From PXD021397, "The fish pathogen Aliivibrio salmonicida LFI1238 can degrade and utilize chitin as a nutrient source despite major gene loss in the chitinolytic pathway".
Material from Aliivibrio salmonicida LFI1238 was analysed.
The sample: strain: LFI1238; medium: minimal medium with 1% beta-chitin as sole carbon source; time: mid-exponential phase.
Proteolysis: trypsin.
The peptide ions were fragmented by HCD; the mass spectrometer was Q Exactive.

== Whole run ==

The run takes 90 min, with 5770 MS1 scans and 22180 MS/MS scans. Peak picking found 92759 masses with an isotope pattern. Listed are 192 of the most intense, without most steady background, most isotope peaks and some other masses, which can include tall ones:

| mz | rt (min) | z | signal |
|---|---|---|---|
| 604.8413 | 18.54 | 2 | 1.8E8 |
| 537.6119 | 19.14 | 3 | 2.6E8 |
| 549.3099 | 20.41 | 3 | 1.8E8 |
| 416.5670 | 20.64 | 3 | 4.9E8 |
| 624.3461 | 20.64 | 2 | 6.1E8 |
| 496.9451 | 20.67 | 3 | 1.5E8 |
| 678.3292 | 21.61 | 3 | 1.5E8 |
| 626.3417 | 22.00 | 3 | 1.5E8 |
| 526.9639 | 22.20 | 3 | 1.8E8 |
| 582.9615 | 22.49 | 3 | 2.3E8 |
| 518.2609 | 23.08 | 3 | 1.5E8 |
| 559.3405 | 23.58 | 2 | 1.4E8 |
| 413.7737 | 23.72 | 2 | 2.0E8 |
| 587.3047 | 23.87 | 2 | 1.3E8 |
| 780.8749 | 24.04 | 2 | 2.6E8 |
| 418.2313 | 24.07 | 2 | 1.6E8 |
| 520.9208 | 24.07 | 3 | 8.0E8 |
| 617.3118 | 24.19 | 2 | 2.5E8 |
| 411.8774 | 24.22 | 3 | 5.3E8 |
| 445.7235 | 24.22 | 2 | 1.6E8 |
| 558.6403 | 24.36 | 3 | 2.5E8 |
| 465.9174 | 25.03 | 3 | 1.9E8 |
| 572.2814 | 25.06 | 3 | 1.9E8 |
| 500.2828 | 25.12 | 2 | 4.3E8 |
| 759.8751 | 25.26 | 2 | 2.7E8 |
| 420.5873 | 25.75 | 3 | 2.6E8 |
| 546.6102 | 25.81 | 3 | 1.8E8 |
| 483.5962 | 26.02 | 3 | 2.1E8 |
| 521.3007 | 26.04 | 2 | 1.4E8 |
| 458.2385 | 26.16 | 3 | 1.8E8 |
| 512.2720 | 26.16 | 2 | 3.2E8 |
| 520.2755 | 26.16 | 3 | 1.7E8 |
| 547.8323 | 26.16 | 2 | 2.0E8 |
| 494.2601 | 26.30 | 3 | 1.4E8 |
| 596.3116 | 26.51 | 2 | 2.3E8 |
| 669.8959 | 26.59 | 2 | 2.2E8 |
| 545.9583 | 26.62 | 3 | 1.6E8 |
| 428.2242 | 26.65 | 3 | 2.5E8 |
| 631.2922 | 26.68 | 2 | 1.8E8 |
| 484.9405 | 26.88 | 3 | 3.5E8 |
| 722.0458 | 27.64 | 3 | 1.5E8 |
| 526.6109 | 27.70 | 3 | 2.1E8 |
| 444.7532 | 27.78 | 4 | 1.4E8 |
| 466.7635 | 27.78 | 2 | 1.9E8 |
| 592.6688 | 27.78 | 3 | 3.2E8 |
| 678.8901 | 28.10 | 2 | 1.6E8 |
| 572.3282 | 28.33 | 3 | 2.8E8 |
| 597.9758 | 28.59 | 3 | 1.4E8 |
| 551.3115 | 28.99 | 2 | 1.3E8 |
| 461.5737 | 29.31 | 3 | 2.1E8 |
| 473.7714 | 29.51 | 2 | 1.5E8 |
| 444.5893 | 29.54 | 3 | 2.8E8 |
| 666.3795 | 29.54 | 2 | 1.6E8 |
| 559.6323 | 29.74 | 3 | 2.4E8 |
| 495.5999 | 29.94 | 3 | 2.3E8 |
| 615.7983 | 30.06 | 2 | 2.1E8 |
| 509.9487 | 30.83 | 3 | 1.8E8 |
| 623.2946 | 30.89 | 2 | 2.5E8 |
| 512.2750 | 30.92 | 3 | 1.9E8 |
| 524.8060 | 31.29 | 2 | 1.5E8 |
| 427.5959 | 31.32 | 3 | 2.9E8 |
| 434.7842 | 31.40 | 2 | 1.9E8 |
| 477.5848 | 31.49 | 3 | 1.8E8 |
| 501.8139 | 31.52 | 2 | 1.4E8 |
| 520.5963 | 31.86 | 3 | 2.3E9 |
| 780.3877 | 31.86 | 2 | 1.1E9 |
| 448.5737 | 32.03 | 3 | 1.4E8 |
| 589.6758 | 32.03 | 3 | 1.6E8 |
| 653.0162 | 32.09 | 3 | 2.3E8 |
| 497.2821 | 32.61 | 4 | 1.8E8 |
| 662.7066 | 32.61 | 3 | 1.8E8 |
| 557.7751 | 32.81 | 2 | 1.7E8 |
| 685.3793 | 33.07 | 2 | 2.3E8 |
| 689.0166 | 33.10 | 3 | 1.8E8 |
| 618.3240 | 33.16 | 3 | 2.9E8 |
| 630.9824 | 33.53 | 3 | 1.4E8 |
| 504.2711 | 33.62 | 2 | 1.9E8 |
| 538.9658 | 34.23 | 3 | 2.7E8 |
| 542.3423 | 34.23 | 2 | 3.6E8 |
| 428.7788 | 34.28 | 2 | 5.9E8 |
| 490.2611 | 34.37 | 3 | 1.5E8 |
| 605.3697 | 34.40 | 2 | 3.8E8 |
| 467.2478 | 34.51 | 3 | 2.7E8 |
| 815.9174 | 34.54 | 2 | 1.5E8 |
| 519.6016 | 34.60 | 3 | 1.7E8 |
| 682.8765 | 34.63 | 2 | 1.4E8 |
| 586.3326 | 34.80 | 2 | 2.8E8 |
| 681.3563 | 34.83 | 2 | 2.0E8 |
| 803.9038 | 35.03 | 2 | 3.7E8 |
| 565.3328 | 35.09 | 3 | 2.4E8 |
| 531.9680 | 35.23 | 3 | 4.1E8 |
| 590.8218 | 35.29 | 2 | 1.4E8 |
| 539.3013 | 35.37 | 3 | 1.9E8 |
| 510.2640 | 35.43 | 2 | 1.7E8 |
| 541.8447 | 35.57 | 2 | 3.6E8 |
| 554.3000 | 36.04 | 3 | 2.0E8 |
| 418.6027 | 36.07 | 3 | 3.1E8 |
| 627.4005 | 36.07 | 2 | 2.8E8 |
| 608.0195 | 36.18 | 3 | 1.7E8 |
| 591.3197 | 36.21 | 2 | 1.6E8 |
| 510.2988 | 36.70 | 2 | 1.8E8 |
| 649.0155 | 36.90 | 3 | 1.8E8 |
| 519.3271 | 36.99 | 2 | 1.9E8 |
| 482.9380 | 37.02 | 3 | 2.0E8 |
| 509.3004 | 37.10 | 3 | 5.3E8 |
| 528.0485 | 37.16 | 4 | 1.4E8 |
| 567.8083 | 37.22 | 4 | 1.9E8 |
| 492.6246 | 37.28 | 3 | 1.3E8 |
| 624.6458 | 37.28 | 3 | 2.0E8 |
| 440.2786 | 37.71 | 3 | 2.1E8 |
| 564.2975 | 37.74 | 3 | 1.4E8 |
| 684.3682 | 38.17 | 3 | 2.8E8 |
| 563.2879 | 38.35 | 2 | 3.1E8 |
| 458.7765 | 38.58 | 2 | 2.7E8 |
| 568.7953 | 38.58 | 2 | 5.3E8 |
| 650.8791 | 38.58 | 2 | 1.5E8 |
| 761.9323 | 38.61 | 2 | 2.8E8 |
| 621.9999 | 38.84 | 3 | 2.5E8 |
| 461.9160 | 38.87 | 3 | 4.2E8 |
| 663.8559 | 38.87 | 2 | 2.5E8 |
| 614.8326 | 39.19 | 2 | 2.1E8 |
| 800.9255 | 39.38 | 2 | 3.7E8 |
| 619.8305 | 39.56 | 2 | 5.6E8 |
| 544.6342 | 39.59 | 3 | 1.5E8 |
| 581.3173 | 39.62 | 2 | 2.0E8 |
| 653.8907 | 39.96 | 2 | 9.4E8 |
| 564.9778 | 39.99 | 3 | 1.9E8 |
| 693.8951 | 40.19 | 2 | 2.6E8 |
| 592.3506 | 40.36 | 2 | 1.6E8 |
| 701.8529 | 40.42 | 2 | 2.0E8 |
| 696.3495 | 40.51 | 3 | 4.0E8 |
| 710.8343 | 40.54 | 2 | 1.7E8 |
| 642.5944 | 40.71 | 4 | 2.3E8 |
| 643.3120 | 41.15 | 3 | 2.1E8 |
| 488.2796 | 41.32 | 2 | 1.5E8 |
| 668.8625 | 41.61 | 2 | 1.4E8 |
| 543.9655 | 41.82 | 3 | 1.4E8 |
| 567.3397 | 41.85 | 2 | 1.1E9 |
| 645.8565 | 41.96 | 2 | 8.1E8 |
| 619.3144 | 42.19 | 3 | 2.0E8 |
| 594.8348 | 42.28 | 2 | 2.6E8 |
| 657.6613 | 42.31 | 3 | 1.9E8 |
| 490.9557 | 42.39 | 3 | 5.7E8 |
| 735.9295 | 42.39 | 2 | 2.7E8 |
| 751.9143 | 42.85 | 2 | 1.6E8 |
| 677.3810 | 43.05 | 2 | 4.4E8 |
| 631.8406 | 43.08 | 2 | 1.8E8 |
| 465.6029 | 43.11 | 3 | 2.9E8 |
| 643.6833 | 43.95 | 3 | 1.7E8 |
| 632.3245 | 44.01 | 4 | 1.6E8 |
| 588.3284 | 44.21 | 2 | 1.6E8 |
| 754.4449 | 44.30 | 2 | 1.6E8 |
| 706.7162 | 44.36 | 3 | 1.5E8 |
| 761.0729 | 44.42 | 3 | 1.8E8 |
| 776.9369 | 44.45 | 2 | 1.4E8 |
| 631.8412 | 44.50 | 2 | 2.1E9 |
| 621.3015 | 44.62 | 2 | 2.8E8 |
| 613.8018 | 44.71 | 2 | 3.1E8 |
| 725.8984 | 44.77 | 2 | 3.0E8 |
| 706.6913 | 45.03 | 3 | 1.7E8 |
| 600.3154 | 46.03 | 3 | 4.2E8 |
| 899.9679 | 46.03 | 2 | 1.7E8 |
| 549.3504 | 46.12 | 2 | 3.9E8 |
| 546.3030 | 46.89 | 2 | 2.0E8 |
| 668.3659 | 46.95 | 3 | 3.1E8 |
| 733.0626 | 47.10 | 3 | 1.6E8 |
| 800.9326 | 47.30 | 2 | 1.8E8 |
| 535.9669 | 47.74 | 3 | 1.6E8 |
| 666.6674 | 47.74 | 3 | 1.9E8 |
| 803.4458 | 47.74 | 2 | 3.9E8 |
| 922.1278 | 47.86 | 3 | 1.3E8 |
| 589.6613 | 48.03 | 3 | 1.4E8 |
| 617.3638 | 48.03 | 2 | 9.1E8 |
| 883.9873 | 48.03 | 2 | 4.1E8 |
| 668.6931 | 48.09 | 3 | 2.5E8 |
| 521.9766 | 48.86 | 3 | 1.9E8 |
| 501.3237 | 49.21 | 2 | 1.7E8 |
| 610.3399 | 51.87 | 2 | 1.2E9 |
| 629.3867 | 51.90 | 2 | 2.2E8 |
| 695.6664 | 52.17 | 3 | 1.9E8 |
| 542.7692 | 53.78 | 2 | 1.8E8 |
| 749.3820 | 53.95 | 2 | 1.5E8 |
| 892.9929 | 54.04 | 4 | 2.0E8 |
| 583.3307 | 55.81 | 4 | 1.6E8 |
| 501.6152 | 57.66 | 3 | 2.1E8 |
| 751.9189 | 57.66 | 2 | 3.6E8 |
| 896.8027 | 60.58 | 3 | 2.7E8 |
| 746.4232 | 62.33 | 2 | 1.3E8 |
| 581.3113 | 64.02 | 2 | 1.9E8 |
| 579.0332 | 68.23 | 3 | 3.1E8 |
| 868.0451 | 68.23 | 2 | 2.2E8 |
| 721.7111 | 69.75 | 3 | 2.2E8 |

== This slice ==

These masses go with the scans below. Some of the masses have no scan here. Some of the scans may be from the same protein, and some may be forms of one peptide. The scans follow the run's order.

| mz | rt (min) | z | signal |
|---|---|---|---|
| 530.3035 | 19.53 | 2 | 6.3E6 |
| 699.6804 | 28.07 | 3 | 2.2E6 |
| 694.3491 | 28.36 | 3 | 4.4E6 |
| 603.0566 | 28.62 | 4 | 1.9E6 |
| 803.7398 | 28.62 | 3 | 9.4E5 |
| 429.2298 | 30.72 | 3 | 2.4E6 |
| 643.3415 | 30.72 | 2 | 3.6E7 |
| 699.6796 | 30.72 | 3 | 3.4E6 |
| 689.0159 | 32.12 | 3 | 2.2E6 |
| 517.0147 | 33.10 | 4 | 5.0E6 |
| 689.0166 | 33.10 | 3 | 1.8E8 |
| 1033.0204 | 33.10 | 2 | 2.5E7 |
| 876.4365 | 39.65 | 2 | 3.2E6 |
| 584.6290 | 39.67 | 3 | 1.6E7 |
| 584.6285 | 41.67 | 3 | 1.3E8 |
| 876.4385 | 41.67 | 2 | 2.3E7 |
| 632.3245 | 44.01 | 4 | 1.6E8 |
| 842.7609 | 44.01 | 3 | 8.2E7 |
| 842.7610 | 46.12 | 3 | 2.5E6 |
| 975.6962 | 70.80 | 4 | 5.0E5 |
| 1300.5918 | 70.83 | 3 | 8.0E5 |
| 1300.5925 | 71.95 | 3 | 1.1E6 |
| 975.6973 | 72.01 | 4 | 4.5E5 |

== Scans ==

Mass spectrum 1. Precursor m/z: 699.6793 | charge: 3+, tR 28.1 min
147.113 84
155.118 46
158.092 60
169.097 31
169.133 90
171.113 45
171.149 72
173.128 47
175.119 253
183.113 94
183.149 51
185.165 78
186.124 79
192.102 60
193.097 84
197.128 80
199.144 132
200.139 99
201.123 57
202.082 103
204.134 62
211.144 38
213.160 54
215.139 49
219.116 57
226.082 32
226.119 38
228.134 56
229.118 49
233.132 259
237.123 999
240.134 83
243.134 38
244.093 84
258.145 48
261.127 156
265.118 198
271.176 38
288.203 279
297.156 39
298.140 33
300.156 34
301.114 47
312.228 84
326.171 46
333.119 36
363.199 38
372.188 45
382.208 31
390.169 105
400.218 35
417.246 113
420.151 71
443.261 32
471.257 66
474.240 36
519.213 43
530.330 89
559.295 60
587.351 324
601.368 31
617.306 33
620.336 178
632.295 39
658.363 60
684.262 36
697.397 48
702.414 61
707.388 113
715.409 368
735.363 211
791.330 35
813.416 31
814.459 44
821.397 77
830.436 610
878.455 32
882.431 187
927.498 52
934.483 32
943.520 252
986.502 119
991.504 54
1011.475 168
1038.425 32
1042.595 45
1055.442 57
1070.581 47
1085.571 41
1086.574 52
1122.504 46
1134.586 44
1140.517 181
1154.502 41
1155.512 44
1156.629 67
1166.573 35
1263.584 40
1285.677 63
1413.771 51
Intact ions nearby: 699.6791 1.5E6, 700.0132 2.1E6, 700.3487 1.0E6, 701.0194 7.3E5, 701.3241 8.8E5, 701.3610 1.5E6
First choice: TYSNW(+31.99)KENVIDQGIEIR
Reliability: 85%
Other contenders: -
Matched peaks: 237.12: a2, 830.44: y7, 715.41: y6, 587.35: y5, 288.20: y2, 175.12: y1, 943.52: y8, 265.12: b2, 417.25: y3, 707.39: y12 2+, 202.08: internal SN, 530.33: y4, 244.09: internal EN, 240.13: internal KE-H2O, 185.17: internal VI-CO, 420.15: internal SNW(+31.99), 1156.63: y10, 471.26: internal KENV, 1285.68: y11, 158.09: y1-NH3, 201.12: internal ID-CO, 1055.44: b8, 213.16: internal VI, 1413.77: y12, 229.12: internal ID, 215.14: internal IE-CO, 258.15: internal KE, 697.40: y6-H2O, 301.11: internal DQG, 1042.60: y9, 171.11: internal GI, 372.19: internal KEN, 1155.51: b9 isotope, 1154.50: b9, 271.18: y2-NH3, 243.13: internal IE, 333.12: internal NW(+31.99), 684.26: b5, 400.22: y3-NH3, 300.16: internal GIE, 226.08: internal EN-H2O, 1038.43: b8-NH3, 813.42: y7-NH3

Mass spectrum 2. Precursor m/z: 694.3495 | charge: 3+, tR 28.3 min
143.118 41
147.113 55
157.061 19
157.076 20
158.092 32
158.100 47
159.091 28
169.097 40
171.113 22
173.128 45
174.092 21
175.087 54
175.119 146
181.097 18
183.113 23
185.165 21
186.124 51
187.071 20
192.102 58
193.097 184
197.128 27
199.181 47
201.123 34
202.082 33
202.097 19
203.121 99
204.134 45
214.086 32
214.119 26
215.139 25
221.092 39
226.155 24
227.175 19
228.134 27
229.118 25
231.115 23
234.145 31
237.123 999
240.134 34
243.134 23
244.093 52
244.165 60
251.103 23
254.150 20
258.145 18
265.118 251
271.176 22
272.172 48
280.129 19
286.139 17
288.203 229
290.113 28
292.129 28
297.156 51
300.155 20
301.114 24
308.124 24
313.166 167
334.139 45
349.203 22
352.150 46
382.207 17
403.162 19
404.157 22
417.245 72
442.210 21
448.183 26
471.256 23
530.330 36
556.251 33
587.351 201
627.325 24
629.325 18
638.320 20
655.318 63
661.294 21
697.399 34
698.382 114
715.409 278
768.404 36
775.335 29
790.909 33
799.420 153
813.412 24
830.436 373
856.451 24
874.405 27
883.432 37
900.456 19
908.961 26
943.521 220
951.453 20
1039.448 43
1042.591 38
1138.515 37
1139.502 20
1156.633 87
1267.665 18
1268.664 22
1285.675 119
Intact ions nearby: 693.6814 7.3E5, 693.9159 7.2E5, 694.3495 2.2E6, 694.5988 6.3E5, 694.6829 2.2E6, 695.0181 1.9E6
Compared with scan 1, this peptide measures about 15.99 Da lighter. Shared peaks include scan 1's y4, y5, y6, y7, y8, y9, y10 and y11. Moved by the same mass: scan 1's b8 to 1039.45, b9 to 1138.52.
First choice: TYSNW(+15.99)KENVIDQGIEIR
Reliability: 60%
Other contenders: -
Matched peaks: 237.12: a2, 830.44: y7, 715.41: y6, 265.12: b2, 288.20: y2, 943.52: y8, 587.35: y5, 799.42: y13-H2O 2+, 175.12: y1, 1285.68: y11, 698.38: y6-NH3, 1156.63: y10, 417.25: y3, 244.09: internal EN, 186.12: internal NV-CO, 352.15: b3, 334.14: b3-H2O, 1039.45: b8, 143.12: internal GI-CO, 1042.59: y9, 1138.52: b9, 530.33: y4, 240.13: internal KE-H2O, 201.12: internal ID-CO, 697.40: y6-H2O, 202.08: internal SN, 158.09: y1-NH3, 159.09: immonium W, 448.18: b4-H2O, 214.12: internal NV, 908.96: y15 2+, 215.14: internal IE-CO, 229.12: internal ID, 301.11: internal DQG, 813.41: y7-NH3, 251.10: internal YS, 471.26: internal KENV, 243.13: internal IE, 171.11: internal GI, 404.16: internal SNW(+15.99), 1268.66: y11-H2O isotope, 349.20: y6-H2O 2+, 271.18: y2-NH3, 300.16: internal GIE, 900.46: y15-NH3 2+, 1267.67: y11-H2O, 258.15: internal KE

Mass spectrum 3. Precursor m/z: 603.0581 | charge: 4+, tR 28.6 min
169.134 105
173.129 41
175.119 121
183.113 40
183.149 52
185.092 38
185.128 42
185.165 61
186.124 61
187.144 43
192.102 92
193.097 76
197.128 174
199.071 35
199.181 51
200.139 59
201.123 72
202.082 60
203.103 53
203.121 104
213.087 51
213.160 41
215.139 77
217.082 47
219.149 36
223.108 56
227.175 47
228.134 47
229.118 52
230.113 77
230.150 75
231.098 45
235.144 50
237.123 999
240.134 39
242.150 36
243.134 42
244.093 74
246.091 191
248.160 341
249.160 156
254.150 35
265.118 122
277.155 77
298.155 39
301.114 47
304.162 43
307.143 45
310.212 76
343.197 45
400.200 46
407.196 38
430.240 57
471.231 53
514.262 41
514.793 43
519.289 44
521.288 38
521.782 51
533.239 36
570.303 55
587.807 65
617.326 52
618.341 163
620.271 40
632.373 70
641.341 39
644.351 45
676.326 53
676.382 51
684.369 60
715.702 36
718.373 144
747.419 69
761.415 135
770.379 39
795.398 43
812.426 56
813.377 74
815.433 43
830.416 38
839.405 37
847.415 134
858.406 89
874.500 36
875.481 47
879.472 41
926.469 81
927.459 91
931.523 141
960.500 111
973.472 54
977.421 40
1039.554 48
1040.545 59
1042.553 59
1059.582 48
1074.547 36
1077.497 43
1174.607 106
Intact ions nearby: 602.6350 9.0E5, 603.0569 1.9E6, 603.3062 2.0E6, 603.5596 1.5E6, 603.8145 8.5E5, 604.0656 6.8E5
First choice: TYSNWKENVIDQGIEIRN(+0.98)TK
Reliability: 99%
Other contenders: -
Matched peaks: 237.12: a2, 248.16: y2, 931.52: y8, 761.42: y6, 265.12: b2, 1174.61: y10, 230.15: y2-H2O, 632.37: y5, 587.81: y10 2+, 1042.55: y9-NH3, 521.78: y9-NH3 2+, 1059.58: y9, 301.11: internal DQG, 644.35: y11 2+, 519.29: y4, 815.43: y14 2+, 514.26: internal EIRN(+0.98), 879.47: y15 2+, 521.29: y9-H2O 2+, 715.70: y18 3+, 874.50: y7

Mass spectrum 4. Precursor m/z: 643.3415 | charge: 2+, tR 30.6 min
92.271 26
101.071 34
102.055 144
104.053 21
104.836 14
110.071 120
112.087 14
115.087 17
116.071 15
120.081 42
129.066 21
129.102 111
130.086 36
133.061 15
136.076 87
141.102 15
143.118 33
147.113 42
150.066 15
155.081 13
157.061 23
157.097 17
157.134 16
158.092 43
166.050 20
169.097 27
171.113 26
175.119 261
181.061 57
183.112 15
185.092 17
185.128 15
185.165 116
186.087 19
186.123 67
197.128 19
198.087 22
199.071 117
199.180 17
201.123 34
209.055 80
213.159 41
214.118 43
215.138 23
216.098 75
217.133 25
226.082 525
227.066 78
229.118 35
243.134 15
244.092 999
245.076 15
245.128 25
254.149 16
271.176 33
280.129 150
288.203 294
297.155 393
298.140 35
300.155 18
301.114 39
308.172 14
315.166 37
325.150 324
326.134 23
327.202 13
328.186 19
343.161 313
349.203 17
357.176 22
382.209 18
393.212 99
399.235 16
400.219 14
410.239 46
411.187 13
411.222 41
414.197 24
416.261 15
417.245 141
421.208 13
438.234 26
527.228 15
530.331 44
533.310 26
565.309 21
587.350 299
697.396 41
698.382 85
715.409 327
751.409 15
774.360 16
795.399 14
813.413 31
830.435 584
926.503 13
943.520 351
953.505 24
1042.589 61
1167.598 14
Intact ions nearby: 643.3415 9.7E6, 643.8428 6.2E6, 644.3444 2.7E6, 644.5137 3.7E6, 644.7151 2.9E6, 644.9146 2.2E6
Compared with scan 1, the neutral mass is about 811.35 Da lighter. Recurring here: that scan's y2, y3, y4, y5, y6, y7, y8 and y9. Moved by the same mass: scan 1's b8 to 244.09 (b2 here), b9 to 343.16 (b3 here).
First choice: ENVIDQGIEIR
Reliability: 99%
Other contenders: -
Matched peaks: 244.09: b2, 830.44: y7, 226.08: b2-H2O, 943.52: y8, 715.41: y6, 325.15: b3-H2O, 343.16: b3, 587.35: y5, 288.20: y2, 175.12: y1, 102.06: a1, 417.25: y3, 185.17: internal VI-CO, 698.38: y6-NH3, 227.07: b2-NH3, 216.10: a2, 186.12: internal NV-CO, 1042.59: y9, 530.33: y4, 158.09: y1-NH3, 214.12: internal NV, 213.16: internal VI, 697.40: y6-H2O, 301.11: internal DQG, 315.17: a3, 229.12: internal ID, 101.07: immonium Q, 201.12: internal ID-CO, 271.18: y2-NH3, 143.12: internal GI-CO, 813.41: y7-NH3, 171.11: internal GI, 438.23: b4-H2O, 414.20: internal IDQG, 215.14: internal IE-CO, 326.13: b3-NH3, 357.18: internal IDQ, 186.09: internal QG, 328.19: internal VID, 300.16: internal GIE, 349.20: y6-H2O 2+, 399.24: y3-H2O, 243.13: internal IE, 400.22: y3-NH3, 112.09: immonium R-NH3, 327.20: internal NVI

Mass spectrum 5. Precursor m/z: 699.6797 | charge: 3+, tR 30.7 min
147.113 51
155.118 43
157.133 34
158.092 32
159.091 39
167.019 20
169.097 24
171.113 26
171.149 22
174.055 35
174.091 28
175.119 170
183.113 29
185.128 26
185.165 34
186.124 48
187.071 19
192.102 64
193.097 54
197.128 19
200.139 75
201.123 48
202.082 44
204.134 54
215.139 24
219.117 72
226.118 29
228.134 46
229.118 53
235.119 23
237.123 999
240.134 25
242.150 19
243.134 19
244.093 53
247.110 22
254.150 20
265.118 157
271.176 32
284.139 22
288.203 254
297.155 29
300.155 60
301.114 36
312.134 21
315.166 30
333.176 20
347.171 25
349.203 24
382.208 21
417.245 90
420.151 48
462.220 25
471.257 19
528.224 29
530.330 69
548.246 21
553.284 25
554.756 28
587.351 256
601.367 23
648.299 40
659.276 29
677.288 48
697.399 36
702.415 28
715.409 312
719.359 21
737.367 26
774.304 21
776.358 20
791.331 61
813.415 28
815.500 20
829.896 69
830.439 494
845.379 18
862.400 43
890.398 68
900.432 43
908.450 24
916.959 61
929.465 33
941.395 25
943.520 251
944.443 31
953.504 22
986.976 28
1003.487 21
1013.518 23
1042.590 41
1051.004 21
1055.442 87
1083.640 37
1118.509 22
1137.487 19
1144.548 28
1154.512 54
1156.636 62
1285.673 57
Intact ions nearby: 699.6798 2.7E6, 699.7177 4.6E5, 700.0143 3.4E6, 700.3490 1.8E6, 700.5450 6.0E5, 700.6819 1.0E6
Same precursor as scan 1, but 3 min later. Recurring here: scan 1's y4, y5, y6, y7, y8, y9, y10 and y11.
First choice: TYSNW(+31.99)KENVIDQGIEIR
Reliability: 85%
Other contenders: -
Matched peaks: 237.12: a2, 830.44: y7, 715.41: y6, 587.35: y5, 288.20: y2, 943.52: y8, 175.12: y1, 265.12: b2, 417.25: y3, 1055.44: b8, 530.33: y4, 1156.64: y10, 916.96: y15 2+, 300.16: internal GIE, 1285.67: y11, 1154.51: b9, 229.12: internal ID, 244.09: internal EN, 420.15: internal SNW(+31.99), 201.12: internal ID-CO, 202.08: internal SN, 1042.59: y9, 159.09: immonium W, 301.11: internal DQG, 697.40: y6-H2O, 271.18: y2-NH3, 158.09: y1-NH3, 528.22: b8 2+, 813.42: y7-NH3, 171.11: internal GI, 347.17: internal W(+31.99)K, 941.40: b7, 215.14: internal IE-CO, 349.20: y6-H2O 2+, 908.45: y15-NH3 2+, 247.11: b2-H2O, 548.25: internal SNW(+31.99)K, 243.13: internal IE, 471.26: internal KENV, 1137.49: b9-NH3

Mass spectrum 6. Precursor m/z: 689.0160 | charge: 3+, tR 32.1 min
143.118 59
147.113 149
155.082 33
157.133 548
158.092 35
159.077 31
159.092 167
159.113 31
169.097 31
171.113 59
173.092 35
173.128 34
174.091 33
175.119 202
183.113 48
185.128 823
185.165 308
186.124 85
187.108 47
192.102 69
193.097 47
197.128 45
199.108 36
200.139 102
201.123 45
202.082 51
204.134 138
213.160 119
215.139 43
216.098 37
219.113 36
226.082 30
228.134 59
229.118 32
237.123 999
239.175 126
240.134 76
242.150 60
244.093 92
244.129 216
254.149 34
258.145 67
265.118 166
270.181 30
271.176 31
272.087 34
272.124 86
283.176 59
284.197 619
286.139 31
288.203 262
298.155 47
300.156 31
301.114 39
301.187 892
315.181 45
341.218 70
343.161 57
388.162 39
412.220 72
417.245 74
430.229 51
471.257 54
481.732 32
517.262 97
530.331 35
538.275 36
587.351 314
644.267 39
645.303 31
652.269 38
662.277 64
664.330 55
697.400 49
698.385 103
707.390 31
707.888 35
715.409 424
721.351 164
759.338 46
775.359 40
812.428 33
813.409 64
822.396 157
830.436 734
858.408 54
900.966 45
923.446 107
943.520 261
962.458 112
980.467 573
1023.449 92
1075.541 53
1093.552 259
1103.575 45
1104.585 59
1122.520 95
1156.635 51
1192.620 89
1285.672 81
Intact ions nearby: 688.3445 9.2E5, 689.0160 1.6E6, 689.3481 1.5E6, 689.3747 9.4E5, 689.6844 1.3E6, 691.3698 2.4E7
Relative to scan 1, this peptide measures about 31.99 Da lighter. The peaks in common include scan 1's y4, y5, y6, y7, y8, y10, y11 and y12 2+. Moved by the same mass: scan 1's b5 to 652.27, b8 to 1023.45, b9 to 1122.52.
First choice: TYSNWKENVIDQGIEIR
Reliability: 99%
Other contenders: -
Matched peaks: 237.12: a2, 830.44: y7, 715.41: y6, 587.35: y5, 288.20: y2, 943.52: y8, 175.12: y1, 159.09: immonium W, 265.12: b2, 698.39: y6-NH3, 1122.52: b9, 1023.45: b8, 1285.67: y11, 417.25: y3, 813.41: y7-NH3, 343.16: internal ENV, 471.26: internal KENV, 1156.64: y10, 697.40: y6-H2O, 900.97: y15 2+, 388.16: internal SNW, 301.11: internal DQG, 652.27: b5, 530.33: y4, 158.09: y1-NH3, 707.89: y12 2+ isotope, 812.43: y7-H2O, 300.16: internal GIE, 271.18: y2-NH3, 707.39: y12 2+

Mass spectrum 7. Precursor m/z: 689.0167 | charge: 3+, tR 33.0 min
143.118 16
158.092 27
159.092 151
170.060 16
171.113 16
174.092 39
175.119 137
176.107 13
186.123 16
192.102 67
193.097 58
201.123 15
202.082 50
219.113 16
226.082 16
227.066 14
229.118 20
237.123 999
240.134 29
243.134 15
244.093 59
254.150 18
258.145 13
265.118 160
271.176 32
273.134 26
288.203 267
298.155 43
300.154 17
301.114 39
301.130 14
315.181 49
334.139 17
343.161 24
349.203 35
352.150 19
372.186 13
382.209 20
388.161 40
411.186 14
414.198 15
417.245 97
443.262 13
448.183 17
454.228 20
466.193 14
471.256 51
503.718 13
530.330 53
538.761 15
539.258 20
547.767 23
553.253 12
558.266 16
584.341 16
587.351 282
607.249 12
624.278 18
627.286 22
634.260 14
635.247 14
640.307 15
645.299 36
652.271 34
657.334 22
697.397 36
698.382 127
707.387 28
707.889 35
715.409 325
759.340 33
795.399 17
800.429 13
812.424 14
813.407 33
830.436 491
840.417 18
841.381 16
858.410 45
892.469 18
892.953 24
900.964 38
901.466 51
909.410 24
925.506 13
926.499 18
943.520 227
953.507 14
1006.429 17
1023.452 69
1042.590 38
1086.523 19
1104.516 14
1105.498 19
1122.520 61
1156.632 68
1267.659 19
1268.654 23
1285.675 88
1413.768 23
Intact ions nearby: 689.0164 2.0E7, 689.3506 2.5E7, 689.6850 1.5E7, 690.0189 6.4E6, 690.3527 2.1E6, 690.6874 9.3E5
Same precursor as scan 6. Shared peaks include that scan's y5, y6, y7, y8, y10, y11, y12 2+ and y15 2+.
First choice: TYSNWKENVIDQGIEIR
Reliability: 99%
Other contenders: -
Matched peaks: 237.12: a2, 830.44: y7, 715.41: y6, 587.35: y5, 288.20: y2, 943.52: y8, 265.12: b2, 159.09: immonium W, 175.12: y1, 698.38: y6-NH3, 417.25: y3, 1285.68: y11, 1023.45: b8, 1156.63: y10, 1122.52: b9, 244.09: internal EN, 530.33: y4, 901.47: y15 2+ isotope, 471.26: internal KENV, 202.08: internal SN, 315.18: internal WK, 388.16: internal SNW, 301.11: internal DQG, 900.96: y15 2+, 1042.59: y9, 697.40: y6-H2O, 707.89: y12 2+ isotope, 349.20: y6-H2O 2+, 652.27: b5, 813.41: y7-NH3, 271.18: y2-NH3, 240.13: internal KE-H2O, 707.39: y12 2+, 158.09: y1-NH3, 273.13: internal NW-CO, 343.16: internal ENV, 909.41: b7, 1413.77: y12, 1268.65: y11-NH3, 229.12: internal ID, 1267.66: y11-H2O, 352.15: b3, 1105.50: b9-NH3, 624.28: a5, 926.50: y8-NH3, 300.15: internal GIE, 448.18: b4-H2O, 334.14: b3-H2O, 1006.43: b8-NH3, 143.12: internal GI-CO, 558.27: internal NWKE, 171.11: internal GI, 226.08: internal EN-H2O, 243.13: internal IE, 414.20: internal IDQG, 201.12: internal ID-CO, 301.13: internal NW, 812.42: y7-H2O, 466.19: b4, 1104.52: b9-H2O, 635.25: b5-NH3, 634.26: b5-H2O, 372.19: internal KEN, 800.43: y13 2+, 925.51: y8-H2O, 258.15: internal KE, 503.72: b8-NH3 2+, 553.25: b9-NH3 2+

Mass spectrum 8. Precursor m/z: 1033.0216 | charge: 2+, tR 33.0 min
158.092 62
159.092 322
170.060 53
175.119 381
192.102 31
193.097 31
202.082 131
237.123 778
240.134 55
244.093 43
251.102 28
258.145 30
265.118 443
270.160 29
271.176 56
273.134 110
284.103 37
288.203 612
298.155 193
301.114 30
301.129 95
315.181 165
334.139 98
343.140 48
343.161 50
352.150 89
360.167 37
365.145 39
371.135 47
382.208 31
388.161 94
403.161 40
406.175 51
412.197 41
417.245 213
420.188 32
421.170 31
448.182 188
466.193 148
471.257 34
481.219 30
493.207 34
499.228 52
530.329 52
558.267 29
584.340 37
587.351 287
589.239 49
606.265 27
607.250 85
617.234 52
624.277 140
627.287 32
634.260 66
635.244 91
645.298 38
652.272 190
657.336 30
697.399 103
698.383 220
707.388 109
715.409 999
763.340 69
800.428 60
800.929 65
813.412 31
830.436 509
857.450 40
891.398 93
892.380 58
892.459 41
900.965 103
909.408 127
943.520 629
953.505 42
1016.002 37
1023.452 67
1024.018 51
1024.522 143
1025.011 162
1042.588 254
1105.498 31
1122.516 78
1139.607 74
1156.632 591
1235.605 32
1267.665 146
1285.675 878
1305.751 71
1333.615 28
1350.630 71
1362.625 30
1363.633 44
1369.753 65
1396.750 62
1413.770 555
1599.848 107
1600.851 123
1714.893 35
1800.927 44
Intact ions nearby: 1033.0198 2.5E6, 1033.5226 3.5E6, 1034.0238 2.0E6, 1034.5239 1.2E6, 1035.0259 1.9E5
Same neutral mass as scan 7, in a different charge state and at about the same time. Shared peaks include scan 7's y8, y9, y10, y11, y12, y12 2+, y13 2+ and y15 2+.
First choice: TYSNWKENVIDQGIEIR
Reliability: 99%
Other contenders: -
Matched peaks: 715.41: y6, 1285.68: y11, 237.12: a2, 943.52: y8, 288.20: y2, 1156.63: y10, 1413.77: y12, 830.44: y7, 265.12: b2, 175.12: y1, 159.09: immonium W, 587.35: y5, 1042.59: y9, 698.38: y6-NH3, 417.25: y3, 652.27: b5, 448.18: b4-H2O, 315.18: internal WK, 466.19: b4, 1267.67: y11-H2O, 624.28: a5, 202.08: internal SN, 909.41: b7, 1600.85: y13 isotope, 273.13: internal NW-CO, 707.39: y12 2+, 1599.85: y13, 697.40: y6-H2O, 900.97: y15 2+, 334.14: b3-H2O, 301.13: internal NW, 388.16: internal SNW, 891.40: b7-H2O, 635.24: b5-NH3, 352.15: b3, 1122.52: b9, 1139.61: y10-NH3, 1350.63: b11, 763.34: b6-NH3, 1023.45: b8, 634.26: b5-H2O, 800.93: y13 2+ isotope, 1396.75: y12-NH3, 158.09: y1-NH3, 800.43: y13 2+, 892.38: b7-NH3, 271.18: y2-NH3, 240.13: internal KE-H2O, 530.33: y4, 1024.02: precursor-H2O 2+, 343.16: internal ENV, 1800.93: y15, 244.09: internal EN, 892.46: y15-NH3 2+, 857.45: y14 2+, 365.15: internal YSN, 471.26: internal KENV, 1235.61: b10, 813.41: y7-NH3, 1105.50: b9-NH3, 301.11: internal DQG, 258.15: internal KE, 558.27: internal NWKE, 251.10: internal YS, 1333.62: b11-NH3

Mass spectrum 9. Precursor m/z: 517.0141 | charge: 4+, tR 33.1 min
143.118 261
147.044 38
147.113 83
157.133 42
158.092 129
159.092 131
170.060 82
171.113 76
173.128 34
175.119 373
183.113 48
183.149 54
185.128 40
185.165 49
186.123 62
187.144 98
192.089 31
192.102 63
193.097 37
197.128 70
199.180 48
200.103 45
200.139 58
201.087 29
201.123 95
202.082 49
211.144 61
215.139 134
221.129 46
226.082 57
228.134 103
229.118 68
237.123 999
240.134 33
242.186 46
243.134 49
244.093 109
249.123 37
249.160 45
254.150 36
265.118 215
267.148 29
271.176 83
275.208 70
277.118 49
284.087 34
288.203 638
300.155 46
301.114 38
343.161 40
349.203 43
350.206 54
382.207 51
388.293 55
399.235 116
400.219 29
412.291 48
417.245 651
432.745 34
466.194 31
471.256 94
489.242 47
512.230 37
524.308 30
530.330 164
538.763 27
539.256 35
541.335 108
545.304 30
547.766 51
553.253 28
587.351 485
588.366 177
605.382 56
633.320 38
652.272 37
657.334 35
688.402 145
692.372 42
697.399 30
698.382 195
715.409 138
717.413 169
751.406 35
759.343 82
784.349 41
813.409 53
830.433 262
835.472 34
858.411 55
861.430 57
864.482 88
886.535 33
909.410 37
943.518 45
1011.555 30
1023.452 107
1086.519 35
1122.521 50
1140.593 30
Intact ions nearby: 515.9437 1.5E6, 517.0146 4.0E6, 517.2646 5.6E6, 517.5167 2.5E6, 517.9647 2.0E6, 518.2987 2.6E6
The same neutral mass as scan 7, in a different charge state and at about the same time. Shared peaks include that scan's y1, y2, y3, y4, y5, y6, y7 and y8.
First choice: TYSNWKENVIDQGIEIR
Reliability: 99%
Other contenders: -
Matched peaks: 237.12: a2, 417.25: y3, 288.20: y2, 587.35: y5, 175.12: y1, 830.43: y7, 143.12: internal GI-CO, 265.12: b2, 698.38: y6-NH3, 530.33: y4, 715.41: y6, 215.14: internal IE-CO, 159.09: immonium W, 158.09: y1-NH3, 399.24: y3-H2O, 244.09: internal EN, 1023.45: b8, 201.12: internal ID-CO, 471.26: internal KENV, 271.18: y2-NH3, 171.11: internal GI, 229.12: internal ID, 226.08: internal EN-H2O, 813.41: y7-NH3, 1122.52: b9, 243.13: internal IE, 202.08: internal SN, 300.16: internal GIE, 943.52: y8, 349.20: y6-H2O 2+, 343.16: internal ENV, 301.11: internal DQG, 909.41: b7, 512.23: b8 2+, 652.27: b5, 466.19: b4, 697.40: y6-H2O, 400.22: y3-NH3, 553.25: b9-NH3 2+
Likely interfering peptide: KALVEFFEAEIKK, 3+, precursor 517.97. Ions: 147.11: y1, 200.14: b2, 275.21: y2, 388.29: y3, 412.29: b4, 541.34: b5, 688.40: b6, 717.41: y6, 835.47: b7, 864.48: y7, 1011.56: y8, 1140.59: y9

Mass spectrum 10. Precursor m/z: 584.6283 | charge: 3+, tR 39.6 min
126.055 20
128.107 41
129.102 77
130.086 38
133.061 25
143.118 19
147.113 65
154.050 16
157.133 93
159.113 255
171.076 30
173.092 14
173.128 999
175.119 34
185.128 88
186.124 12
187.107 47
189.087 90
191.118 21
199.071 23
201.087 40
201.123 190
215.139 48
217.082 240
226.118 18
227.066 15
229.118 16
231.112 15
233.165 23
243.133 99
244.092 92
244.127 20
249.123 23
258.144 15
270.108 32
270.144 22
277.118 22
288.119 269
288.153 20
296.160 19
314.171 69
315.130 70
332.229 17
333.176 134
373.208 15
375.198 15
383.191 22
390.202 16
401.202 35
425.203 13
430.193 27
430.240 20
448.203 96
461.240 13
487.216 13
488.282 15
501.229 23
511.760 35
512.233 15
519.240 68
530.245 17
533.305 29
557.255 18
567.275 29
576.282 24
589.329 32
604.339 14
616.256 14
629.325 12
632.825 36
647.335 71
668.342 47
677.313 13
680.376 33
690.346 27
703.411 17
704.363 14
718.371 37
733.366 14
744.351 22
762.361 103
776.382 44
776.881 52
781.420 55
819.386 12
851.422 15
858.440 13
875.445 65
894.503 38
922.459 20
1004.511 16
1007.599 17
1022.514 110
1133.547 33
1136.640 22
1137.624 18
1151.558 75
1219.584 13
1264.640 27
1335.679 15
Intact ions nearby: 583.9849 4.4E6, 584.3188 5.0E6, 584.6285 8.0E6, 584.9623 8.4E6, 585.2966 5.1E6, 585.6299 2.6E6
First choice: SLSEALEFIDKADGEK
Reliability: 99%
Other contenders: -
Matched peaks: 173.13: a2, 288.12: internal SEA, 217.08: internal SE, 201.12: b2, 333.18: y3, 1022.51: y9, 762.36: y7, 243.13: internal LE, 448.20: y4, 157.13: internal AL-CO, 244.09: internal ADG, 189.09: internal SE-CO, 185.13: internal AL, 129.10: y1-H2O, 1151.56: y10, 647.34: y6, 314.17: internal EAL, 519.24: y5, 147.11: y1, 875.45: y8, 776.88: y14 2+ isotope, 215.14: internal LE-CO, 668.34: y12 2+, 776.38: y14 2+, 201.09: internal EA, 130.09: y1-NH3, 632.83: y11 2+, 511.76: y9 2+, 401.20: internal LSEA, 1133.55: y10-H2O, 270.11: internal SEA-H2O, 567.28: y10-H2O 2+, 1264.64: y11, 430.19: y4-H2O, 576.28: y10 2+, 501.23: y5-H2O, 199.07: internal SE-H2O, 249.12: internal EF-CO, 744.35: y7-H2O, 277.12: internal EF, 270.14: b3-H2O, 288.15: b3, 244.13: internal DK, 296.16: internal EAL-H2O, 229.12: internal ID, 1004.51: y9-H2O, 390.20: internal LEF, 258.14: y2-H2O, 1335.68: y12, 173.09: internal EA-CO, 461.24: internal ALEF, 629.33: y6-H2O

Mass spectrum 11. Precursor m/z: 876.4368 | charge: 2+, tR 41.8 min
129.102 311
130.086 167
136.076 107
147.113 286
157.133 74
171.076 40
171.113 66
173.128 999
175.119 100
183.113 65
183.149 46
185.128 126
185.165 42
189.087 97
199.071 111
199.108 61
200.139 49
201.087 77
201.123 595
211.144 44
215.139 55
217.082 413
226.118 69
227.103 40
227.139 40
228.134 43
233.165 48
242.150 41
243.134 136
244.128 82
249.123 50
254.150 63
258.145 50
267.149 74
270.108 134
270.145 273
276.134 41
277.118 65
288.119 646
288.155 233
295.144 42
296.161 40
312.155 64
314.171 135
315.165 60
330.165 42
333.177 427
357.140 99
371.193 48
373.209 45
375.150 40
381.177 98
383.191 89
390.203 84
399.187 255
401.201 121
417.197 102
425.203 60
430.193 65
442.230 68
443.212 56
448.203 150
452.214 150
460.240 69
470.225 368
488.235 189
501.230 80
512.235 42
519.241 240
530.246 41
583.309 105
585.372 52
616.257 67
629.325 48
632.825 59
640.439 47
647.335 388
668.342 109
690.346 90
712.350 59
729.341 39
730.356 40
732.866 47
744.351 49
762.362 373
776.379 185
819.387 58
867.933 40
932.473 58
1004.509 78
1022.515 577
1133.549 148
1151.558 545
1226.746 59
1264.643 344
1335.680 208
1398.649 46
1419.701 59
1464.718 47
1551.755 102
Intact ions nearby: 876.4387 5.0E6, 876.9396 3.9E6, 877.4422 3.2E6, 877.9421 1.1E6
The same neutral mass as scan 10, at another charge, but 2 min later. Shared peaks include scan 10's y7, y9, y10, y11, y11 2+, y12, y12 2+ and y14 2+.
First choice: SLSEALEFIDKADGEK
Reliability: 99%
Other contenders: -
Matched peaks: 173.13: a2, 288.12: internal SEA, 201.12: b2, 1022.52: y9, 1151.56: y10, 333.18: y3, 217.08: internal SE, 647.34: y6, 762.36: y7, 470.23: b5-H2O, 1264.64: y11, 129.10: y1-H2O, 147.11: y1, 270.15: b3-H2O, 399.19: b4-H2O, 519.24: y5, 288.16: b3, 1335.68: y12, 488.24: b5, 776.38: y14 2+, 130.09: y1-NH3, 448.20: y4, 1133.55: y10-H2O, 243.13: internal LE, 314.17: internal EAL, 270.11: internal SEA-H2O, 185.13: internal AL, 401.20: internal LSEA, 199.07: internal SE-H2O, 668.34: y12 2+, 583.31: b6-H2O, 417.20: b4, 1551.76: y14, 189.09: internal SE-CO, 390.20: internal LEF, 244.13: internal DK, 501.23: y5-H2O, 1004.51: y9-H2O, 201.09: internal EA, 157.13: internal AL-CO, 460.24: a5, 183.11: b2-H2O, 430.19: y4-H2O, 277.12: internal EF, 312.16: internal LSE-H2O, 315.17: y3-H2O, 712.35: b7-H2O, 1419.70: b13, 632.83: y11 2+, 443.21: internal EALE, 215.14: internal LE-CO, 258.15: y2-H2O, 249.12: internal EF-CO, 744.35: y7-H2O, 200.14: internal KA, 629.33: y6-H2O, 1464.72: y13, 732.87: y13 2+, 330.17: internal LSE, 730.36: b7, 867.93: precursor-NH3 2+, 296.16: internal EAL-H2O

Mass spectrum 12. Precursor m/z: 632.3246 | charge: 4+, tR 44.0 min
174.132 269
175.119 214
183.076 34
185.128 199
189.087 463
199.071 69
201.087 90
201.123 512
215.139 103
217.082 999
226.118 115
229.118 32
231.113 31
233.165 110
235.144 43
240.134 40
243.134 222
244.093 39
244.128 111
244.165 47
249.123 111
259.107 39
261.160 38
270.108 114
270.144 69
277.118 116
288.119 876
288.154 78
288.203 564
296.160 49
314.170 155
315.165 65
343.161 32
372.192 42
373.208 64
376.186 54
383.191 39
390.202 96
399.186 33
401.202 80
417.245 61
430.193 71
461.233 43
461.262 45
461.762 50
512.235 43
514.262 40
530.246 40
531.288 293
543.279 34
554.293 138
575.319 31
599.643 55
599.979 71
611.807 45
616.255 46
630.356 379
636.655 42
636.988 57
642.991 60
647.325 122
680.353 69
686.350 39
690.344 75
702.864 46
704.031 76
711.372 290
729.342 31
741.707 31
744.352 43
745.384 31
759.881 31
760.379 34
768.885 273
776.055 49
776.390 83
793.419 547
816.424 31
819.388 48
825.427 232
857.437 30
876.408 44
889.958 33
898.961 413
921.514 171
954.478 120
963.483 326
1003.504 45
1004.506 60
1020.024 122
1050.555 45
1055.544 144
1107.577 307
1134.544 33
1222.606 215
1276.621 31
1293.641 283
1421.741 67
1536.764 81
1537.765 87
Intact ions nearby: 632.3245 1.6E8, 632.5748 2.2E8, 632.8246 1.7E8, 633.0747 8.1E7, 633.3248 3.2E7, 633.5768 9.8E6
Against scan 10, this peptide measures about 774.41 Da heavier. Recurring here: that scan's b2 and b3. Moved by the same mass: scan 10's y1 to 921.51 (y7 here), y3 to 1107.58 (y9 here), y4 to 1222.61 (y10 here), y5 to 1293.64 (y11 here), y6 to 1421.74 (y12 here).
First choice: SLSEALEFIDKADGEKYVNEIR
Reliability: 99%
Other contenders: -
Matched peaks: 217.08: internal SE, 288.12: internal SEA, 288.20: y2, 793.42: y6, 201.12: b2, 189.09: internal SE-CO, 898.96: y15 2+, 630.36: y5, 963.48: y16 2+, 1107.58: y9, 531.29: y4, 711.37: y12 2+, 1293.64: y11, 768.89: y13 2+, 825.43: y14 2+, 243.13: internal LE, 1222.61: y10, 175.12: y1, 185.13: internal AL, 921.51: y7, 314.17: internal EAL, 1055.54: y18 2+, 554.29: y9 2+, 1020.02: y17 2+, 647.33: y11 2+, 954.48: y16-H2O 2+, 277.12: internal EF, 270.11: internal SEA-H2O, 244.13: internal DK, 249.12: internal EF-CO, 233.17: internal FI-CO, 215.14: internal LE-CO, 390.20: internal LEF, 201.09: internal EA, 1537.77: y13 isotope, 776.39: y6-NH3, 1536.76: y13, 401.20: internal LSEA, 288.15: b3, 704.03: y18 3+, 430.19: internal DKAD, 599.98: y15 3+ isotope, 270.14: b3-H2O, 680.35: y17 3+, 199.07: internal SE-H2O, 1421.74: y12, 315.17: internal DKA, 417.25: y3, 599.64: y15 3+, 376.19: internal FID, 461.76: y7 2+ isotope, 296.16: internal EAL-H2O, 776.06: y20 3+, 702.86: y12-NH3 2+, 461.26: y7 2+, 1050.56: y8, 611.81: y10 2+, 372.19: internal LEF-H2O, 514.26: y4-NH3, 244.09: internal NE, 259.11: internal EF-H2O, 261.16: internal FI, 760.38: y13-NH3 2+, 183.08: internal EA-H2O, 889.96: y15-H2O 2+, 399.19: b4-H2O, 229.12: internal ID, 343.16: internal VNE, 816.42: y14-H2O 2+, 759.88: y13-H2O 2+, 1276.62: y11-NH3

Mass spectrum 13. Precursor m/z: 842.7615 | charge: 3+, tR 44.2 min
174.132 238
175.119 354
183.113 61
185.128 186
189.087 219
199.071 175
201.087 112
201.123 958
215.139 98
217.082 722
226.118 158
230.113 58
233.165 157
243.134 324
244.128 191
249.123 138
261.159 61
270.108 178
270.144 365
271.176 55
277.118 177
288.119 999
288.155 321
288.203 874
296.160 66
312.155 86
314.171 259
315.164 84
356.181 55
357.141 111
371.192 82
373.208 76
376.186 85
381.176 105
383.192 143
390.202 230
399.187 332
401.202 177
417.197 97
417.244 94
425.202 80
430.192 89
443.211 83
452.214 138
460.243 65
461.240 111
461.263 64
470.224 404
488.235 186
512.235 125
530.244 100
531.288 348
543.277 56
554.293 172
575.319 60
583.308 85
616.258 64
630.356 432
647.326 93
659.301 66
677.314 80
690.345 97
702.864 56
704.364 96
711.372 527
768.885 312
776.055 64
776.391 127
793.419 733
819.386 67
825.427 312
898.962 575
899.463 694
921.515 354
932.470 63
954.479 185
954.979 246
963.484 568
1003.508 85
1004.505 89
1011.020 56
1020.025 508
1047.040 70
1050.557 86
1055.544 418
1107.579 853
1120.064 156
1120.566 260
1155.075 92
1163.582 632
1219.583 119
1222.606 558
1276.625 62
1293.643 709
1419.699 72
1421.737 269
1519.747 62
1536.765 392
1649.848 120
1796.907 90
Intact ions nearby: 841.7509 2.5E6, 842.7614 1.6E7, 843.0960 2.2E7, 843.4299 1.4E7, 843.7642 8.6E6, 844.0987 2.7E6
The same neutral mass as scan 12, at another charge and at about the same time. Recurring here: scan 12's y13, y13 2+, y14 2+, y15 2+, y16 2+, y17 2+, y18 2+ and y20 3+.
First choice: SLSEALEFIDKADGEKYVNEIR
Reliability: 99%
Other contenders: -
Matched peaks: 288.12: internal SEA, 201.12: b2, 288.20: y2, 1107.58: y9, 793.42: y6, 217.08: internal SE, 1293.64: y11, 899.46: y15 2+ isotope, 1163.58: y20 2+, 898.96: y15 2+, 963.48: y16 2+, 1222.61: y10, 711.37: y12 2+, 1020.03: y17 2+, 630.36: y5, 1055.54: y18 2+, 470.22: b5-H2O, 1536.77: y13, 270.14: b3-H2O, 921.52: y7, 175.12: y1, 531.29: y4, 399.19: b4-H2O, 243.13: internal LE, 288.16: b3, 825.43: y14 2+, 768.89: y13 2+, 1421.74: y12, 314.17: internal EAL, 954.98: y16-NH3 2+, 390.20: internal LEF, 189.09: internal SE-CO, 244.13: internal DK, 185.13: internal AL, 488.24: b5, 954.48: y16-H2O 2+, 270.11: internal SEA-H2O, 401.20: internal LSEA, 277.12: internal EF, 199.07: internal SE-H2O, 554.29: y9 2+, 233.17: internal FI-CO, 249.12: internal EF-CO, 776.39: y6-NH3, 1649.85: y14, 201.09: internal EA, 461.24: internal ALEF, 215.14: internal LE-CO, 417.20: b4, 417.24: y3, 647.33: y11 2+, 1155.08: y20-NH3 2+, 1796.91: y15, 430.19: internal DKAD, 1050.56: y8, 583.31: b6-H2O, 376.19: internal FID, 315.16: internal DKA, 443.21: internal EALE, 1419.70: b13, 1047.04: y18-NH3 2+, 296.16: internal EAL-H2O, 460.24: a5, 776.06: y20 3+, 461.26: y7 2+, 1276.63: y11-NH3, 1519.75: y13-NH3, 183.11: b2-H2O, 261.16: internal FI, 702.86: y12-NH3 2+, 1011.02: y17-H2O 2+, 271.18: y2-NH3

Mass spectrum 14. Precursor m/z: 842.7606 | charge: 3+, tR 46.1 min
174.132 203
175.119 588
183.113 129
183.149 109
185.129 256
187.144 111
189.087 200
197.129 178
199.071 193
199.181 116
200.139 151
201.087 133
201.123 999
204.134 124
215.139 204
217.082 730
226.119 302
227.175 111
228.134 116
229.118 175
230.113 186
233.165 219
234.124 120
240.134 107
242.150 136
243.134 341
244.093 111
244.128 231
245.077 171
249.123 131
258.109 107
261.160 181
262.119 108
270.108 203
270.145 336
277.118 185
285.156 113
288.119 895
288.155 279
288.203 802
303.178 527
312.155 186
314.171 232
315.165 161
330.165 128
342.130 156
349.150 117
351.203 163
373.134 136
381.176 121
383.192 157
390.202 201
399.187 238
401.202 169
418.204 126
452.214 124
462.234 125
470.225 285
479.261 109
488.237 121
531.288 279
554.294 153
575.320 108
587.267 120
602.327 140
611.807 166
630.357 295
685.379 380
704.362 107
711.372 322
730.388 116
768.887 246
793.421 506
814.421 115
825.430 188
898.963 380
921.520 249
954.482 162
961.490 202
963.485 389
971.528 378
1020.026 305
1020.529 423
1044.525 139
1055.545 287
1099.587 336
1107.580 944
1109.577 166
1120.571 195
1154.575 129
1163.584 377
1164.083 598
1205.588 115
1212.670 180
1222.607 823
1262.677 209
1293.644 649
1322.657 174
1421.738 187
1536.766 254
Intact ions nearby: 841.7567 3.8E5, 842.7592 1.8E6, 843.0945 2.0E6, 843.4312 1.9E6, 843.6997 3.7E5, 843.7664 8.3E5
Same precursor as scan 13, but 2 min later. The peaks in common include that scan's y13, y13 2+, y14 2+, y15 2+, y16 2+, y17 2+, y18 2+ and y20 2+.
First choice: SLSEALEFIDKADGEKYVNEIR
Reliability: 99%
Other contenders: -
Matched peaks: 201.12: b2, 1107.58: y9, 288.12: internal SEA, 1222.61: y10, 288.20: y2, 217.08: internal SE, 1293.64: y11, 1164.08: y20 2+ isotope, 175.12: y1, 793.42: y6, 1020.53: y17 2+ isotope, 963.49: y16 2+, 898.96: y15 2+, 1163.58: y20 2+, 243.13: internal LE, 270.15: b3-H2O, 711.37: y12 2+, 1020.03: y17 2+, 630.36: y5, 1055.55: y18 2+, 470.23: b5-H2O, 288.16: b3, 531.29: y4, 185.13: internal AL, 1536.77: y13, 921.52: y7, 768.89: y13 2+, 399.19: b4-H2O, 314.17: internal EAL, 244.13: internal DK, 233.17: internal FI-CO, 215.14: internal LE-CO, 270.11: internal SEA-H2O, 390.20: internal LEF, 189.09: internal SE-CO, 199.07: internal SE-H2O, 825.43: y14 2+, 1421.74: y12, 312.16: internal LSE-H2O, 277.12: internal EF, 261.16: internal FI, 229.12: internal ID, 401.20: internal LSEA, 611.81: y10 2+, 954.48: y16-H2O 2+, 315.17: internal DKA, 554.29: y9 2+, 200.14: internal KA, 373.13: internal ADGE, 201.09: internal EA, 249.12: internal EF-CO, 1154.58: y20-H2O 2+, 183.11: b2-H2O, 330.17: internal LSE, 488.24: b5, 1205.59: y10-NH3, 244.09: internal NE

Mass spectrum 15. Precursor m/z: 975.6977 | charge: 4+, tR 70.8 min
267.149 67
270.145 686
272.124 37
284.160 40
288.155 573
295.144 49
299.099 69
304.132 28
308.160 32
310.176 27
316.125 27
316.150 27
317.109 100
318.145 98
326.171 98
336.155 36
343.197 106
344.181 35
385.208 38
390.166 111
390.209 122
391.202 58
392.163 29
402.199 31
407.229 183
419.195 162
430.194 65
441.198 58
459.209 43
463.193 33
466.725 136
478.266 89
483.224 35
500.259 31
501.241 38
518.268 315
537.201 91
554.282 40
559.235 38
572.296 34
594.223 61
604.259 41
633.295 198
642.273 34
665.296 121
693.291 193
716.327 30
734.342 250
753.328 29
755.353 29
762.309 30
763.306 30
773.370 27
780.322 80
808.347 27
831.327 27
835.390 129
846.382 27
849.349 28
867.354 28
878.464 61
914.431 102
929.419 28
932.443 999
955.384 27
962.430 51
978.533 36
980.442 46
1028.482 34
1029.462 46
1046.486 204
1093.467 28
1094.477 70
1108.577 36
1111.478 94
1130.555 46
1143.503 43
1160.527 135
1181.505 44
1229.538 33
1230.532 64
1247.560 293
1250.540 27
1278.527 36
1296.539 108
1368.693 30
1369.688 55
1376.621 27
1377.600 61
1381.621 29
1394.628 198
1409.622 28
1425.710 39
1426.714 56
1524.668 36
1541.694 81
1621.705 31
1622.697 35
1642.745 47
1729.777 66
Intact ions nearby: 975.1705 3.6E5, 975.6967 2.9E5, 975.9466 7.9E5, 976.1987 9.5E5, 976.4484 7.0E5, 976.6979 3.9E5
First choice: SSLMPYEM(+15.99)GVSSINSDLETLSTFFSNNPTTDQTNR
Reliability: 99%
Other contenders: -
Matched peaks: 932.44: y8, 270.15: b3-H2O, 288.16: b3, 518.27: y4, 1247.56: y11, 734.34: y6, 1046.49: y9, 633.30: y5, 1394.63: y12, 693.29: internal PYEM(+15.99)GV, 419.20: b4, 466.73: y8 2+, 1160.53: y10, 835.39: y7, 390.21: y3, 390.17: internal PYE, 914.43: y8-H2O, 317.11: internal NSD, 318.15: internal STF-H2O, 326.17: internal LET-H2O, 1111.48: b10, 537.20: internal PYEM(+15.99), 1541.69: y13, 299.10: internal NSD-H2O, 267.15: internal FF-CO, 1729.78: y15, 430.19: internal INSD, 1230.53: y11-NH3, 594.22: internal PYEM(+15.99)G, 1377.60: y12-NH3, 391.20: a4, 295.14: internal FF, 1642.75: y14, 1029.46: y9-NH3, 1143.50: y10-NH3, 459.21: internal DLET, 501.24: y4-NH3, 1524.67: y13-NH3, 336.16: internal STF, 344.18: internal LET, 483.22: internal STFF, 1028.48: y9-H2O, 463.19: internal FSNN, 402.20: internal SSIN, 500.26: y4-H2O, 716.33: y6-H2O, 392.16: internal MPY, 304.13: internal M(+15.99)GV, 1093.47: b10-H2O, 1376.62: y12-H2O, 955.38: b8, 808.35: b7, 316.15: internal SDL, 316.13: internal SNN

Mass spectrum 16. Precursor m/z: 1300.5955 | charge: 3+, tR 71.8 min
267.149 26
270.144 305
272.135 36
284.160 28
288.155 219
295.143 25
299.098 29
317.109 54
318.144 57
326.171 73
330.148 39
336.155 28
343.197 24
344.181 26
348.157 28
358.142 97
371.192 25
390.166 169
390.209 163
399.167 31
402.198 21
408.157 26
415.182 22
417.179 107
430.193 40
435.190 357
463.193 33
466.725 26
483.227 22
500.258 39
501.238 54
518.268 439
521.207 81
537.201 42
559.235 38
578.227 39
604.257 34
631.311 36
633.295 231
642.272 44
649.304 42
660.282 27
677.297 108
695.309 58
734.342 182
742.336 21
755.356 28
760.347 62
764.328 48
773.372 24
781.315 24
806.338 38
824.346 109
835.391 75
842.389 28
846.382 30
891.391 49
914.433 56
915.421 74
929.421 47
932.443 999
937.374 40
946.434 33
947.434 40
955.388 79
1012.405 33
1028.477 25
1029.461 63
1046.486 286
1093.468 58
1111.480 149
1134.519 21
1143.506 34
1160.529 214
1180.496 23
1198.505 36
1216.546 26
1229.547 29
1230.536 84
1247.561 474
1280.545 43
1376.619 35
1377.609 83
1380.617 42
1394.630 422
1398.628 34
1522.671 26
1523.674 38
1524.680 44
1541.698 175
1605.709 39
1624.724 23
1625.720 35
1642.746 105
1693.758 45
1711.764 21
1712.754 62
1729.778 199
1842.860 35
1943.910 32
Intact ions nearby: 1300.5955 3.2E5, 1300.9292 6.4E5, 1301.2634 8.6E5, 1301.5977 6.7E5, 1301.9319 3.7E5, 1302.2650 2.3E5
Same neutral mass as scan 15, at another charge. A modification may sit on another residue here, which would move the fragments between the two sites. Shared peaks include that scan's y8 2+, y9, y10, y11, y12, y13, y14 and y15.
First choice: SSLM(+15.99)PYEMGVSSINSDLETLSTFFSNNPTTDQTNR
Reliability: 99%
Other contenders: -
Matched peaks: 932.44: y8, 1247.56: y11, 518.27: y4, 1394.63: y12, 435.19: b4, 270.14: b3-H2O, 1046.49: y9, 633.30: y5, 288.16: b3, 1160.53: y10, 1729.78: y15, 734.34: y6, 1541.70: y13, 390.17: internal PYE, 390.21: y3, 1111.48: b10, 824.35: b7, 677.30: b6-H2O, 417.18: b4-H2O, 1642.75: y14, 1230.54: y11-NH3, 1377.61: y12-NH3, 521.21: internal PYEM, 955.39: b8, 835.39: y7, 915.42: y8-NH3, 326.17: internal LET-H2O, 1029.46: y9-NH3, 760.35: b7-CH4SO, 1712.75: y15-NH3, 1093.47: b10-H2O, 695.31: b6, 318.14: internal STF-H2O, 914.43: y8-H2O, 501.24: y4-NH3, 317.11: internal NSD, 891.39: b8-CH4SO, 1524.68: y13-NH3, 1380.62: b13-H2O, 537.20: internal M(+15.99)PYE, 430.19: internal INSD, 937.37: b8-H2O, 330.15: internal SLM(+15.99)-H2O, 500.26: y4-H2O, 578.23: internal PYEMG, 806.34: b7-H2O, 1523.67: y13-H2O, 1198.51: b11, 631.31: b6-CH4SO, 272.14: y2-NH3, 1625.72: y14-NH3, 1376.62: y12-H2O, 1842.86: y16, 1143.51: y10-NH3, 1398.63: b13, 463.19: internal FSNN, 1012.41: b9, 1943.91: y17, 1229.55: y11-H2O, 299.10: internal NSD-H2O, 336.16: internal STF, 348.16: internal SLM(+15.99), 267.15: internal FF-CO, 466.73: y8 2+, 344.18: internal LET, 408.16: internal M(+15.99)PY, 371.19: b4-CH4SO, 295.14: internal FF, 1028.48: y9-H2O, 1624.72: y14-H2O, 1180.50: b11-H2O, 415.18: internal PTTD, 483.23: internal STFF, 1711.76: y15-H2O, 402.20: internal SSIN, 1134.52: b11-CH4SO

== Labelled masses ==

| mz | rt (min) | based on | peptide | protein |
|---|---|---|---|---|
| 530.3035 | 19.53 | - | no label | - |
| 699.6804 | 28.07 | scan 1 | TYSNW(+31.99)KENVIDQGIEIR | Methyl-accepting chemotaxis protein (B6EQF2) |
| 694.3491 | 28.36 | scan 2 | TYSNW(+15.99)KENVIDQGIEIR (uncertain) | Methyl-accepting chemotaxis protein (B6EQF2), if the peptide is right |
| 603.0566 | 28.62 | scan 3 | TYSNWKENVIDQGIEIRN(+0.98)TK | Methyl-accepting chemotaxis protein (B6EQF2) |
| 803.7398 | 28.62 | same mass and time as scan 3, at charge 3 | TYSNWKENVIDQGIEIRN(+0.98)TK | Methyl-accepting chemotaxis protein (B6EQF2) |
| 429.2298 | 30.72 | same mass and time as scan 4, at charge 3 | ENVIDQGIEIR | Methyl-accepting chemotaxis protein (B6EQF2) |
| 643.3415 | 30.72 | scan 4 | ENVIDQGIEIR | Methyl-accepting chemotaxis protein (B6EQF2) |
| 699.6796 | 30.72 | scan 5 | TYSNW(+31.99)KENVIDQGIEIR | Methyl-accepting chemotaxis protein (B6EQF2) |
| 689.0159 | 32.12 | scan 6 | TYSNWKENVIDQGIEIR | Methyl-accepting chemotaxis protein (B6EQF2) |
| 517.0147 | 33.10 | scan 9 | TYSNWKENVIDQGIEIR | Methyl-accepting chemotaxis protein (B6EQF2) |
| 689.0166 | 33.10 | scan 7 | TYSNWKENVIDQGIEIR | Methyl-accepting chemotaxis protein (B6EQF2) |
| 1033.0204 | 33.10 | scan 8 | TYSNWKENVIDQGIEIR | Methyl-accepting chemotaxis protein (B6EQF2) |
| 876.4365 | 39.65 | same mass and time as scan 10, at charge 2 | SLSEALEFIDKADGEK | Methyl-accepting chemotaxis protein (B6EQF2) |
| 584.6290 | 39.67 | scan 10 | SLSEALEFIDKADGEK | Methyl-accepting chemotaxis protein (B6EQF2) |
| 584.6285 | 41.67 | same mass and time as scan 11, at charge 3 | SLSEALEFIDKADGEK | Methyl-accepting chemotaxis protein (B6EQF2) |
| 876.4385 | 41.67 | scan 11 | SLSEALEFIDKADGEK | Methyl-accepting chemotaxis protein (B6EQF2) |
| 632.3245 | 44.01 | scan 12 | SLSEALEFIDKADGEKYVNEIR | Methyl-accepting chemotaxis protein (B6EQF2) |
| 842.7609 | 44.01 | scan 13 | SLSEALEFIDKADGEKYVNEIR | Methyl-accepting chemotaxis protein (B6EQF2) |
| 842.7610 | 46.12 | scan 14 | SLSEALEFIDKADGEKYVNEIR | Methyl-accepting chemotaxis protein (B6EQF2) |
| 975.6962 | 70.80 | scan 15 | SSLMPYEM(+15.99)GVSSINSDLETLSTFFSNNPTTDQTNR | Methyl-accepting chemotaxis protein (B6EQF2) |
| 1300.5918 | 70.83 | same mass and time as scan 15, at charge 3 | SSLMPYEM(+15.99)GVSSINSDLETLSTFFSNNPTTDQTNR | Methyl-accepting chemotaxis protein (B6EQF2) |
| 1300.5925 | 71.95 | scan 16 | SSLM(+15.99)PYEMGVSSINSDLETLSTFFSNNPTTDQTNR | Methyl-accepting chemotaxis protein (B6EQF2) |
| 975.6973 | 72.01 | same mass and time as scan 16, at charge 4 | SSLM(+15.99)PYEMGVSSINSDLETLSTFFSNNPTTDQTNR | Methyl-accepting chemotaxis protein (B6EQF2) |

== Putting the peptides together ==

- Scans 1, 3, 4, 5, 6, 7, 8, 9, 10, 11, 12, 13, 14, 15 and 16: 6 peptides of Methyl-accepting chemotaxis protein (VSAL_II0170, B6EQF2). These scans cover residues 79-113 and 120-161 of its 543 residues. Scan 2 may belong here too.